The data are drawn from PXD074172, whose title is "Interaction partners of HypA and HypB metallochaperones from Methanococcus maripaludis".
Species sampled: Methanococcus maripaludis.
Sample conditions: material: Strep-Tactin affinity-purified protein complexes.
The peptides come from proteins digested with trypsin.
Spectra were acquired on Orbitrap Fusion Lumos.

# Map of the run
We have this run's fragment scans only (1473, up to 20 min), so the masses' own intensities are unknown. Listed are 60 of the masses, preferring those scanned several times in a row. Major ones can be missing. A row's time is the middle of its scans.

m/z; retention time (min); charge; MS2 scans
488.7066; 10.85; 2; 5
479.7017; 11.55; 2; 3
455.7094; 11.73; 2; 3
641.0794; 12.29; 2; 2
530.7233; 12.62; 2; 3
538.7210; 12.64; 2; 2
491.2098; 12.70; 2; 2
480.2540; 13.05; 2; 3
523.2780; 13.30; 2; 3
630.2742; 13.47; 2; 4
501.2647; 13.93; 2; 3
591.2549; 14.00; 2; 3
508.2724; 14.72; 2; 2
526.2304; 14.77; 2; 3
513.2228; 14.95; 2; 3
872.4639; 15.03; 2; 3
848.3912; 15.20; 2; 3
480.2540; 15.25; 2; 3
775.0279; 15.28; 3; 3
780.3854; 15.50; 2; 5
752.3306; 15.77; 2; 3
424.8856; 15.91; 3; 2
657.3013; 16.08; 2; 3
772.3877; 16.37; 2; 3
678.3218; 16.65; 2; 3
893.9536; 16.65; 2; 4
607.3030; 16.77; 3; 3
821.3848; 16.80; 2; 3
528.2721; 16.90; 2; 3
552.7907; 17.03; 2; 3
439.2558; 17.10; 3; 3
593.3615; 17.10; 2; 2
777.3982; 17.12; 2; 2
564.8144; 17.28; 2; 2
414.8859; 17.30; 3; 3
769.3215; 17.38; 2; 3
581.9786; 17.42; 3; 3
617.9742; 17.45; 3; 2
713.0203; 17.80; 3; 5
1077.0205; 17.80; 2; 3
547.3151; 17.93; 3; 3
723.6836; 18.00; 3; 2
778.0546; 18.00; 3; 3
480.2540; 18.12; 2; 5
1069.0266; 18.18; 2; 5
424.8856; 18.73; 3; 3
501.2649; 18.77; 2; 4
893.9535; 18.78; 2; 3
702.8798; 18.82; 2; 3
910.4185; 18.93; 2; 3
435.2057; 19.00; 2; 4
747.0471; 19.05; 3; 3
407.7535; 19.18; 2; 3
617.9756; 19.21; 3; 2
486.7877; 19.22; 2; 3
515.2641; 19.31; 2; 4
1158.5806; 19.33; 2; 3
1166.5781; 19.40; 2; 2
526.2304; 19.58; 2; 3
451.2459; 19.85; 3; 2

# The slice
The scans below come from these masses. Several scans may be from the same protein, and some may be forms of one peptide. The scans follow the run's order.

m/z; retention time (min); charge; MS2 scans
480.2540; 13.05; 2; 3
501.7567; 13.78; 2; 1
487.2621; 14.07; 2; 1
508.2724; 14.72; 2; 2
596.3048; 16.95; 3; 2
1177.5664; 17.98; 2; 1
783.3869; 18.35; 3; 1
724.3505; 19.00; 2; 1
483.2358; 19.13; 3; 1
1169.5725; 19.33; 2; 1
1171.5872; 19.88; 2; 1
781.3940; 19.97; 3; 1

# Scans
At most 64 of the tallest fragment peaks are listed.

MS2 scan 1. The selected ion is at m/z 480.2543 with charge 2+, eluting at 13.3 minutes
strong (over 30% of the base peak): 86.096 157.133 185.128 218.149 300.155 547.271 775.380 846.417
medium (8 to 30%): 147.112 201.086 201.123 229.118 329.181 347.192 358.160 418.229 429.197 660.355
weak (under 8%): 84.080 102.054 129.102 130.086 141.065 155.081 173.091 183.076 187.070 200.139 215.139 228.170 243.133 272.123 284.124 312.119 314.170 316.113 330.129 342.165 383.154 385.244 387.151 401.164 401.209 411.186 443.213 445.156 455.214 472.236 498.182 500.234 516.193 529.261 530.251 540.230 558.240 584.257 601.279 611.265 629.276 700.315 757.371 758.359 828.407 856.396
Proposed sequence: LADIEAEAK
Confidence: 0.99
What each peak is:
m/z 147.112: y1+
m/z 218.149: y2+
m/z 347.192: y3+
m/z 418.229: y4+
m/z 547.271: y5+
m/z 660.355: y6+
m/z 775.380: y7+
m/z 846.417: y8+
m/z 185.128: b2+
m/z 300.155: b3+
m/z 129.102: y1-H2O+
m/z 130.086: y1-NH3+
m/z 200.139: y2-H2O+
m/z 201.123: y2-NH3+
m/z 329.181: y3-H2O+
m/z 529.261: y5-H2O+
m/z 757.371: y7-H2O+
m/z 758.359: y7-NH3+
m/z 828.407: y8-H2O+
m/z 157.133: a2+
m/z 173.091: int(EA-CO)
m/z 183.076: int(EA-H2O)
m/z 187.070: int(AD)
m/z 201.086: int(EA)
m/z 215.139: int(IE-CO)
m/z 229.118: int(DI)
m/z 243.133: int(IE)
m/z 272.123: int(AEA)
m/z 312.119: int(EAE-H2O)
m/z 314.170: int(IEA)
m/z 330.129: int(EAE)
m/z 358.160: int(DIE)
m/z 401.164: int(EAEA)
m/z 429.197: int(ADIE)
m/z 443.213: int(IEAE)
m/z 84.080: immonium K-NH3
m/z 86.096: immonium L/I
m/z 102.054: immonium E

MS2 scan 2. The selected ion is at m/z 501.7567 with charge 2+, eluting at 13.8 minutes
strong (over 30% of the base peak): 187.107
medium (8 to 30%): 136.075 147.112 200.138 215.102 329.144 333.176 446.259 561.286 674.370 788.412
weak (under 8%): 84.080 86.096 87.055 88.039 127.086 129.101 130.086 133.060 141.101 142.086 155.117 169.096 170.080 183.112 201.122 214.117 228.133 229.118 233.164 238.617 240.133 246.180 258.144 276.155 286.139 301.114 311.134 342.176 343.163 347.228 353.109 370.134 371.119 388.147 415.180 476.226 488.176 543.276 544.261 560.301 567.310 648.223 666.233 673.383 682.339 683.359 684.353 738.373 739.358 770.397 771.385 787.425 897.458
Proposed sequence: DVNIN[Deamidated]IGEK
Confidence: 0.98
What each peak is:
m/z 147.112: y1+
m/z 276.155: y2+
m/z 333.176: y3+
m/z 446.259: y4+
m/z 561.286: y5+
m/z 674.370: y6+
m/z 788.412: y7+
m/z 215.102: b2+
m/z 329.144: b3+
m/z 129.101: y1-H2O+
m/z 130.086: y1-NH3+
m/z 258.144: y2-H2O+
m/z 543.276: y5-H2O+
m/z 544.261: y5-NH3+
m/z 770.397: y7-H2O+
m/z 771.385: y7-NH3+
m/z 311.134: b3-H2O+
m/z 88.039: a1+
m/z 187.107: a2+
m/z 200.138: int(NI-CO)
m/z 201.122: int(IN[Deamidated]-CO)
m/z 214.117: int(VN)
m/z 228.133: int(NI)
m/z 229.118: int(IN[Deamidated])
m/z 286.139: int(N[Deamidated]IG)
m/z 343.163: int(NIN[Deamidated])
m/z 415.180: int(N[Deamidated]IGE)
m/z 84.080: immonium K-NH3
m/z 86.096: immonium L/I
m/z 87.055: immonium N

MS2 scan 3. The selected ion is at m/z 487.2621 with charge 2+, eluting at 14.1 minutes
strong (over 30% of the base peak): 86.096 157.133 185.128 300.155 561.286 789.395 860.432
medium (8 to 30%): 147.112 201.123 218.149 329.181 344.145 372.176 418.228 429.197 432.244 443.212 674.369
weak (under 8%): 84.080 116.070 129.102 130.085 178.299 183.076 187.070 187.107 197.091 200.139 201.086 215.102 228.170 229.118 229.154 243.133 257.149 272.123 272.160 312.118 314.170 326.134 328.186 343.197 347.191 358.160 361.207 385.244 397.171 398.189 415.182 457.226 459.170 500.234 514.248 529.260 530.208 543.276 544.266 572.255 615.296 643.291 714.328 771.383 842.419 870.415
Against scan 1, the neutral mass is about 14.02 Da heavier. Recurring here: scan 1's b2+, b3+, y1+, y2+, y3+ and y4+. Moved by the same mass: scan 1's y5+ to 561.286, y6+ to 674.369, y7+ to 789.395, y8+ to 860.432.
Proposed sequence: LADIE[Methyl]AEAK
Confidence: 0.50
Runners-up: LADIEAE[Methyl]AK, 0.40
Same sequence; the site is what is uncertain.
What each peak is (best match):
m/z 147.112: y1+
m/z 218.149: y2+
m/z 347.191: y3+
m/z 418.228: y4+
m/z 561.286: y5+
m/z 674.369: y6+
m/z 789.395: y7+
m/z 860.432: y8+
m/z 185.128: b2+
m/z 300.155: b3+
m/z 129.102: y1-H2O+
m/z 130.085: y1-NH3+
m/z 200.139: y2-H2O+
m/z 201.123: y2-NH3+
m/z 329.181: y3-H2O+
m/z 543.276: y5-H2O+
m/z 771.383: y7-H2O+
m/z 842.419: y8-H2O+
m/z 157.133: a2+
m/z 272.160: a3+
m/z 183.076: int(AE-H2O)
m/z 187.070: int(AD)
m/z 187.107: int(E[Methyl]A-CO)
m/z 197.091: int(E[Methyl]A-H2O)
m/z 201.086: int(AE)
m/z 215.102: int(E[Methyl]A)
m/z 229.118: int(DI)
m/z 229.154: int(IE[Methyl]-CO)
m/z 257.149: int(IE[Methyl])
m/z 272.123: int(AEA)
m/z 326.134: int(E[Methyl]AE-H2O)
m/z 328.186: int(IE[Methyl]A)
m/z 344.145: int(E[Methyl]AE)
m/z 372.176: int(DIE[Methyl])
m/z 415.182: int(E[Methyl]AEA)
m/z 443.212: int(ADIE[Methyl])
m/z 457.226: int(IE[Methyl]AE)
m/z 84.080: immonium K-NH3
m/z 86.096: immonium L/I

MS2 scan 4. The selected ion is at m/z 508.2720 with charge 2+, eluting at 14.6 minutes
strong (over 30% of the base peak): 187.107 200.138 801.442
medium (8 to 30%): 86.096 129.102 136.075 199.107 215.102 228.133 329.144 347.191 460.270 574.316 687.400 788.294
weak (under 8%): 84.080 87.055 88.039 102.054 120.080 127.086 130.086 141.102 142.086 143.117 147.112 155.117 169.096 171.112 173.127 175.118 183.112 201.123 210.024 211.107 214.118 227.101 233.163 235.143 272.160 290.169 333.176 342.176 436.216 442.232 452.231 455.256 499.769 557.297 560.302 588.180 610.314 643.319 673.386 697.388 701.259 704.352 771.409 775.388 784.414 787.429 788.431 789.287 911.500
Relative to scan 2, this peptide measures about 13.03 Da heavier. The peaks in common include that scan's b2+, b3+ and y1+. Moved by the same mass: that scan's y5+ to 574.316, y6+ to 687.400, y7+ to 801.442.
Proposed sequence: DVNINIGE[Methyl]K
Confidence: 0.90
What each peak is:
m/z 147.112: y1+
m/z 290.169: y2+
m/z 347.191: y3+
m/z 460.270: y4+
m/z 574.316: y5+
m/z 687.400: y6+
m/z 801.442: y7+
m/z 215.102: b2+
m/z 329.144: b3+
m/z 442.232: b4+
m/z 129.102: y1-H2O+
m/z 130.086: y1-NH3+
m/z 272.160: y2-H2O+
m/z 784.414: y7-NH3+
m/z 88.039: a1+
m/z 187.107: a2+
m/z 143.117: int(IG-CO)
m/z 171.112: int(IG)
m/z 200.138: int(NI-CO)
m/z 214.118: int(VN)
m/z 228.133: int(NI)
m/z 342.176: int(NIN)
m/z 455.256: int(NINI)
m/z 84.080: immonium K-NH3
m/z 86.096: immonium L/I
m/z 87.055: immonium N

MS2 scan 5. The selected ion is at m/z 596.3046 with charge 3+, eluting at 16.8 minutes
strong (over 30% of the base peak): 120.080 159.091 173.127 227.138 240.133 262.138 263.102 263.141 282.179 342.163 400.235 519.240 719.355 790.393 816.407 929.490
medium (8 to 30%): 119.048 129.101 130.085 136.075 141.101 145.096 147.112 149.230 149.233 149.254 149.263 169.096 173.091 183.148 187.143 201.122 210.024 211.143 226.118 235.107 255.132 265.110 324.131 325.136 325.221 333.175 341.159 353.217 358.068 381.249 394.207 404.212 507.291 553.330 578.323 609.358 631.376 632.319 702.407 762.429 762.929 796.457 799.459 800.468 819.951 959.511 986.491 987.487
Proposed sequence: TAPIAVLDSEASLDAADK
Confidence: 0.99
What each peak is:
m/z 147.112: y1+
m/z 262.138: y2+
m/z 333.175: y3+
m/z 404.212: y4+
m/z 519.240: y5+
m/z 632.319: y6+
m/z 719.355: y7+
m/z 790.393: y8+
m/z 173.091: b2+
m/z 553.330: b6+
m/z 129.101: y1-H2O+
m/z 130.085: y1-NH3+
m/z 145.096: a2+

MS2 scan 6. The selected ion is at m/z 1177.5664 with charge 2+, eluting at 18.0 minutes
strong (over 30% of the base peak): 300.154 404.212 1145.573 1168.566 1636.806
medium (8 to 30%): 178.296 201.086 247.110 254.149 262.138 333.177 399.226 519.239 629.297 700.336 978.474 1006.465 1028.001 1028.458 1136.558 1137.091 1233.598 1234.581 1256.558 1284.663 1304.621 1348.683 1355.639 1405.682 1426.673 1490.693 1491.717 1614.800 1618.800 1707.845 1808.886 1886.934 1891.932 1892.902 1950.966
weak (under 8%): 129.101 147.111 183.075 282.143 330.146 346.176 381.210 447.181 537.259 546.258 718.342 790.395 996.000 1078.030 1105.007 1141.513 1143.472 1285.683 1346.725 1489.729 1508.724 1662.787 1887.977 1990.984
Compared with scan 5, this peptide measures about 567.23 Da heavier. The peaks in common include scan 5's y1+, y2+, y3+, y4+, y5+ and y8+.
Proposed sequence: EAVVM[Oxidation]TAPIAVLDSEASLDAADK plus a sodium ion in place of a proton (+21.982 Da), site not determined
Confidence: 0.90
What each peak is:
m/z 147.111: y1+
m/z 262.138: y2+
m/z 333.177: y3+
m/z 404.212: y4+
m/z 519.239: y5+
m/z 790.395: y8+
m/z 1006.465: y10+
m/z 1143.472: y11+
m/z 1256.558: y12+
m/z 1355.639: y13+
m/z 1426.673: y14+
m/z 1636.806: y16+
m/z 1707.845: y17+
m/z 1808.886: y18+
m/z 978.474: y19++
m/z 1028.001: y20++
m/z 201.086: b2+
m/z 300.154: b3+
m/z 399.226: b4+
m/z 546.258: b5+
m/z 718.342: b7+
m/z 1348.683: b13+
m/z 1950.966: b19+
m/z 129.101: y1-H2O+
m/z 1618.800: y16-H2O+
m/z 1891.932: y19-CH4SO+
m/z 1990.984: y20-CH4SO+
m/z 996.000: y20-CH4SO++
m/z 183.075: b2-H2O+
m/z 282.143: b3-H2O+
m/z 381.210: b4-H2O+
m/z 629.297: b6-H2O+
m/z 700.336: b7-H2O+
m/z 1886.934: b19-CH4SO+
m/z 1145.573: precursor-CH4SO++
m/z 1168.566: precursor-H2O++
m/z 247.110: int(VM[Oxidation])
m/z 346.176: int(VVM[Oxidation])

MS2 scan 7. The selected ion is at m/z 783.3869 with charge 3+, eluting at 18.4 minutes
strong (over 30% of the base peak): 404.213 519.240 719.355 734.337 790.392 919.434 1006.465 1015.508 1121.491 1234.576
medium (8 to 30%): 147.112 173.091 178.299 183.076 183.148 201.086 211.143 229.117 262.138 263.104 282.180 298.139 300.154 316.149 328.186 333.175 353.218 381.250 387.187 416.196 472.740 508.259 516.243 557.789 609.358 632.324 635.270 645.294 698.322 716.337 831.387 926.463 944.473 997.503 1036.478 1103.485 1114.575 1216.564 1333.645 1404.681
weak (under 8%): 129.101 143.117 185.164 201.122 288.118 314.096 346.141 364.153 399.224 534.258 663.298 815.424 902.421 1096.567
Relative to scan 5, this peptide measures about 561.25 Da heavier. The peaks in common include scan 5's y1+, y2+, y3+, y4+, y5+, y6+, y7+ and y8+. Shifted by that mass: that scan's b2+ to 734.337 (b7+ here), b6+ to 1114.575 (b11+ here).
Proposed sequence: EAVVM[Dioxidation]TAPIAVLDSEASLDAADK
Confidence: 0.90
What each peak is:
m/z 147.112: y1+
m/z 262.138: y2+
m/z 333.175: y3+
m/z 404.213: y4+
m/z 519.240: y5+
m/z 632.324: y6+
m/z 719.355: y7+
m/z 790.392: y8+
m/z 919.434: y9+
m/z 1006.465: y10+
m/z 1121.491: y11+
m/z 1234.576: y12+
m/z 1333.645: y13+
m/z 1404.681: y14+
m/z 201.086: b2+
m/z 300.154: b3+
m/z 399.224: b4+
m/z 663.298: b6+
m/z 734.337: b7+
m/z 831.387: b8+
m/z 944.473: b9+
m/z 1015.508: b10+
m/z 1114.575: b11+
m/z 129.101: y1-H2O+
m/z 316.149: y3-NH3+
m/z 387.187: y4-NH3+
m/z 1103.485: y11-H2O+
m/z 1216.564: y12-H2O+
m/z 183.076: b2-H2O+
m/z 645.294: b6-H2O+
m/z 926.463: b9-H2O+
m/z 997.503: b10-H2O+
m/z 1096.567: b11-H2O+
m/z 173.091: a2+
m/z 183.148: int(PI-CO)
m/z 201.122: int(SL)
m/z 211.143: int(PI)
m/z 229.117: int(LD)
m/z 263.104: int(VM[Dioxidation])
m/z 282.180: int(API)
m/z 288.118: int(SEA)
m/z 328.186: int(VLD)
m/z 346.141: int(VM[Dioxidation]T-H2O)
m/z 353.218: int(APIA)
m/z 364.153: int(VM[Dioxidation]T)
m/z 381.250: int(PIAV)
m/z 609.358: int(PIAVLD)

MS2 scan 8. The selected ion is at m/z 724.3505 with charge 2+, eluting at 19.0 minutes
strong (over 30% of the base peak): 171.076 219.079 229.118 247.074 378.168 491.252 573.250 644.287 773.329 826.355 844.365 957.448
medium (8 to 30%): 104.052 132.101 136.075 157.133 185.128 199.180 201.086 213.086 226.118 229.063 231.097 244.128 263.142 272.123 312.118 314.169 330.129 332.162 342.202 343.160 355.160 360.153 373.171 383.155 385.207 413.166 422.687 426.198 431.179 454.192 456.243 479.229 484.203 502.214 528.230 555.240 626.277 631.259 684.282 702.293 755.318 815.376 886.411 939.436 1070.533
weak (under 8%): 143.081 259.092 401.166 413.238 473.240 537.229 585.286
Proposed sequence: AATEEAAEALIDML
Confidence: 0.99
What each peak is:
m/z 132.101: y1+
m/z 263.142: y2+
m/z 378.168: y3+
m/z 491.252: y4+
m/z 143.081: b2+
m/z 244.128: b3+
m/z 373.171: b4+
m/z 502.214: b5+
m/z 573.250: b6+
m/z 644.287: b7+
m/z 773.329: b8+
m/z 844.365: b9+
m/z 957.448: b10+
m/z 1070.533: b11+
m/z 473.240: y4-H2O+
m/z 226.118: b3-H2O+
m/z 355.160: b4-H2O+
m/z 484.203: b5-H2O+
m/z 555.240: b6-H2O+
m/z 626.277: b7-H2O+
m/z 755.318: b8-H2O+
m/z 826.355: b9-H2O+
m/z 939.436: b10-H2O+
m/z 157.133: int(AL-CO)
m/z 185.128: int(AL)
m/z 201.086: int(EA)
m/z 213.086: int(TE-H2O)
m/z 219.079: int(DM-CO)
m/z 229.118: int(ID)
m/z 231.097: int(TE)
m/z 247.074: int(DM)
m/z 259.092: int(EE)
m/z 272.123: int(EAA)
m/z 312.118: int(EEA-H2O)
m/z 314.169: int(EAL)
m/z 330.129: int(EEA)
m/z 342.202: int(LID)
m/z 343.160: int(AAEA)
m/z 385.207: int(AEAL)
m/z 401.166: int(EEAA)
m/z 413.238: int(ALID)
m/z 431.179: int(ATEE)
m/z 104.052: immonium M

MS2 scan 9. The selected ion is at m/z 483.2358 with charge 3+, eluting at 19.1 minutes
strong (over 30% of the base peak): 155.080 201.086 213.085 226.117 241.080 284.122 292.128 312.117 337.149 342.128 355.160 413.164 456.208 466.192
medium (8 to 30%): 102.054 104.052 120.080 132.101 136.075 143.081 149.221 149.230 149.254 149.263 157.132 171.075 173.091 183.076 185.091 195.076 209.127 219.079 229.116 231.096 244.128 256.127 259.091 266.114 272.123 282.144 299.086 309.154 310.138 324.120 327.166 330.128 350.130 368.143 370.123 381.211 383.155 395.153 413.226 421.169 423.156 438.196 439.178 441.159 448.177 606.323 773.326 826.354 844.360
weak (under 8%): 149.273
Same neutral mass as scan 8, in a different charge state and at about the same time. Recurring here: that scan's b2+, b3+, b8+, b9+ and y1+.
Proposed sequence: AATEEAAEALIDML
Confidence: 0.90
What each peak is:
m/z 132.101: y1+
m/z 143.081: b2+
m/z 244.128: b3+
m/z 773.326: b8+
m/z 844.360: b9+
m/z 226.117: b3-H2O+
m/z 355.160: b4-H2O+
m/z 826.354: b9-H2O+
m/z 102.054: immonium E
m/z 104.052: immonium M

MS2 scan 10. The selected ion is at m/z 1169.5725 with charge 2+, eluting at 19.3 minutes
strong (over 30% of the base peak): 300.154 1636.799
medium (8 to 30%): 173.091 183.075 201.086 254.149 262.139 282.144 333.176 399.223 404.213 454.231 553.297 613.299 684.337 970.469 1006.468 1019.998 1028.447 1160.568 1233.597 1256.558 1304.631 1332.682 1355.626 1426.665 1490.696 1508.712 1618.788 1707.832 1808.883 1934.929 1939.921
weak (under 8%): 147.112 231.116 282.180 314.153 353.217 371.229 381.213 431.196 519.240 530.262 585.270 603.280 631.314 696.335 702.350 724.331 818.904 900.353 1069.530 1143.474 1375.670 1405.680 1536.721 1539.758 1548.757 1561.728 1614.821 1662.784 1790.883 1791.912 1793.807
Compared with scan 6, this peptide measures about 15.99 Da lighter. The peaks in common include scan 6's y10+, y11+, y12+, y13+, y14+, y16+, y17+ and y18+. Shifted by that mass, divided by the ion's charge: that scan's b5+ to 530.262, b7+ to 702.350, b13+ to 1332.682, y19++ to 970.469, y20++ to 1019.998.
Proposed sequence: EAVVMTAPIAVLDSEASLDAADK and a sodium ion in place of a proton (+21.982 Da), position not fixed by the fragments
Confidence: 0.90
What each peak is:
m/z 147.112: y1+
m/z 262.139: y2+
m/z 333.176: y3+
m/z 404.213: y4+
m/z 519.240: y5+
m/z 1006.468: y10+
m/z 1143.474: y11+
m/z 1256.558: y12+
m/z 1355.626: y13+
m/z 1426.665: y14+
m/z 1539.758: y15+
m/z 1636.799: y16+
m/z 818.904: y16++
m/z 1707.832: y17+
m/z 1808.883: y18+
m/z 1939.921: y19+
m/z 970.469: y19++
m/z 1019.998: y20++
m/z 1069.530: y21++
m/z 201.086: b2+
m/z 300.154: b3+
m/z 399.223: b4+
m/z 530.262: b5+
m/z 631.314: b6+
m/z 702.350: b7+
m/z 1332.682: b13+
m/z 1548.757: b15+
m/z 1934.929: b19+
m/z 1618.788: y16-H2O+
m/z 1790.883: y18-H2O+
m/z 183.075: b2-H2O+
m/z 282.144: b3-H2O+
m/z 381.213: b4-H2O+
m/z 613.299: b6-H2O+
m/z 684.337: b7-H2O+
m/z 173.091: a2+
m/z 371.229: a4+
m/z 1160.568: precursor-H2O++
m/z 231.116: int(VM)
m/z 282.180: int(API)
m/z 353.217: int(APIA)

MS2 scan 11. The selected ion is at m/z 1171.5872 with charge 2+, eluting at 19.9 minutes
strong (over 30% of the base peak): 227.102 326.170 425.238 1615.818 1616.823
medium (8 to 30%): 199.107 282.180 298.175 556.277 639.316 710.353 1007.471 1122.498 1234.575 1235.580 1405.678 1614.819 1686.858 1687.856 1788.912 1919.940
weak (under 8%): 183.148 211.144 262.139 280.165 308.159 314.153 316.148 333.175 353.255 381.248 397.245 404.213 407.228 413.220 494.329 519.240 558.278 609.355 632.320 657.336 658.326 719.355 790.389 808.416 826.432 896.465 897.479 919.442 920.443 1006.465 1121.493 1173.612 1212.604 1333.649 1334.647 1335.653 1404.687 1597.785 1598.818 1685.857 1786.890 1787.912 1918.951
Relative to scan 10, this peptide measures about 4.03 Da heavier. The peaks in common include scan 10's y2+, y3+, y4+, y5+ and y10+.
Proposed sequence: [Delta:H(2)C(2)]-EAVVMTAPIAVLDSEASLDAADK
Confidence: 0.90
What each peak is:
m/z 262.139: y2+
m/z 333.175: y3+
m/z 404.213: y4+
m/z 519.240: y5+
m/z 632.320: y6+
m/z 719.355: y7+
m/z 790.389: y8+
m/z 919.442: y9+
m/z 1006.465: y10+
m/z 1121.493: y11+
m/z 1234.575: y12+
m/z 1333.649: y13+
m/z 1404.687: y14+
m/z 1614.819: y16+
m/z 1685.857: y17+
m/z 1786.890: y18+
m/z 227.102: b2+
m/z 326.170: b3+
m/z 425.238: b4+
m/z 556.277: b5+
m/z 316.148: y3-NH3+
m/z 658.326: y13-H2O++
m/z 1597.785: y16-NH3+
m/z 308.159: b3-H2O+
m/z 407.228: b4-H2O+
m/z 639.316: b6-H2O+
m/z 710.353: b7-H2O+
m/z 199.107: a2+
m/z 298.175: a3+
m/z 397.245: a4+
m/z 183.148: int(PI-CO)
m/z 211.144: int(PI)
m/z 282.180: int(API)
m/z 381.248: int(PIAV)
m/z 494.329: int(PIAVL)
m/z 609.355: int(PIAVLD)
m/z 920.443: y9+ iso1
m/z 1235.580: y12+ iso1

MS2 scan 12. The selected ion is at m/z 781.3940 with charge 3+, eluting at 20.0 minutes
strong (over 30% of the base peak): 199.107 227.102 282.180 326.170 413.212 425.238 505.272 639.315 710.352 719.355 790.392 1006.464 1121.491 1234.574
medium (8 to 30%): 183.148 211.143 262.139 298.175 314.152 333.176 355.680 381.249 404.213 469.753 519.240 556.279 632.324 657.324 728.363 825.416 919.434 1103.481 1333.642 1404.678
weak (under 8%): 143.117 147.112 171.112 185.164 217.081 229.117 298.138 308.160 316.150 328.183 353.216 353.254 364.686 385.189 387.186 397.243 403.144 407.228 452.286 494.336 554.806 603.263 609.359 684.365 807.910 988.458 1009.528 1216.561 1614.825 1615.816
Same neutral mass as scan 11, at another charge and at about the same time. The peaks in common include that scan's y8+, y9+, y10+, y11+, y12+, y13+, y14+ and y16+.
Proposed sequence: [Delta:H(2)C(2)]-EAVVMTAPIAVLDSEASLDAADK
Confidence: 0.90
What each peak is:
m/z 147.112: y1+
m/z 262.139: y2+
m/z 333.176: y3+
m/z 404.213: y4+
m/z 519.240: y5+
m/z 632.324: y6+
m/z 719.355: y7+
m/z 790.392: y8+
m/z 919.434: y9+
m/z 1006.464: y10+
m/z 1121.491: y11+
m/z 1234.574: y12+
m/z 1333.642: y13+
m/z 1404.678: y14+
m/z 1614.825: y16+
m/z 807.910: y16++
m/z 227.102: b2+
m/z 326.170: b3+
m/z 425.238: b4+
m/z 556.279: b5+
m/z 657.324: b6+
m/z 728.363: b7+
m/z 825.416: b8+
m/z 1009.528: b10+
m/z 316.150: y3-NH3+
m/z 387.186: y4-NH3+
m/z 988.458: y10-H2O+
m/z 1103.481: y11-H2O+
m/z 1216.561: y12-H2O+
m/z 308.160: b3-H2O+
m/z 407.228: b4-H2O+
m/z 639.315: b6-H2O+
m/z 710.352: b7-H2O+
m/z 199.107: a2+
m/z 298.175: a3+
m/z 397.243: a4+
m/z 143.117: int(AV-CO)
m/z 171.112: int(AV)
m/z 183.148: int(PI-CO)
m/z 211.143: int(PI)
m/z 217.081: int(SE)
m/z 229.117: int(LD)
m/z 282.180: int(API)
m/z 328.183: int(VLD)
m/z 353.216: int(APIA)
m/z 381.249: int(PIAV)
m/z 403.144: int(DSEA)
m/z 494.336: int(PIAVL)
m/z 609.359: int(PIAVLD)
m/z 1615.816: y16+ iso1

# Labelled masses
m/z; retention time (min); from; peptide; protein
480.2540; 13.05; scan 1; LADIEAEAK; slp
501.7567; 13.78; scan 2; DVNIN[Deamidated]IGEK; slp
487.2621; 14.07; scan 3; LADIE[Methyl]AEAK (site uncertain); slp
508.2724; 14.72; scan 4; DVNINIGE[Methyl]K; slp
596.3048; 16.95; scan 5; TAPIAVLDSEASLDAADK; slp
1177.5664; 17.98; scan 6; EAVVM[Oxidation]TAPIAVLDSEASLDAADK with a sodium ion in place of a proton (+21.982 Da); the site is not settled; slp
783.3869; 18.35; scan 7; EAVVM[Dioxidation]TAPIAVLDSEASLDAADK; slp
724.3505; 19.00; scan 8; AATEEAAEALIDML; slp
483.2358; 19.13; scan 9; AATEEAAEALIDML; slp
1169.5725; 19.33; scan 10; EAVVMTAPIAVLDSEASLDAADK + a sodium ion in place of a proton (+21.982 Da) (site open); slp
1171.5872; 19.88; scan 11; [Delta:H(2)C(2)]-EAVVMTAPIAVLDSEASLDAADK; slp
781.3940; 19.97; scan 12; [Delta:H(2)C(2)]-EAVVMTAPIAVLDSEASLDAADK; slp

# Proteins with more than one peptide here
- Scans 1, 2, 3, 4, 5, 6, 7, 8, 9, 10, 11 and 12: 5 peptides of S-layer protein (slp, Q6M088). These scans cover residues 459-467, 477-508 and 562-575 of its 575 residues.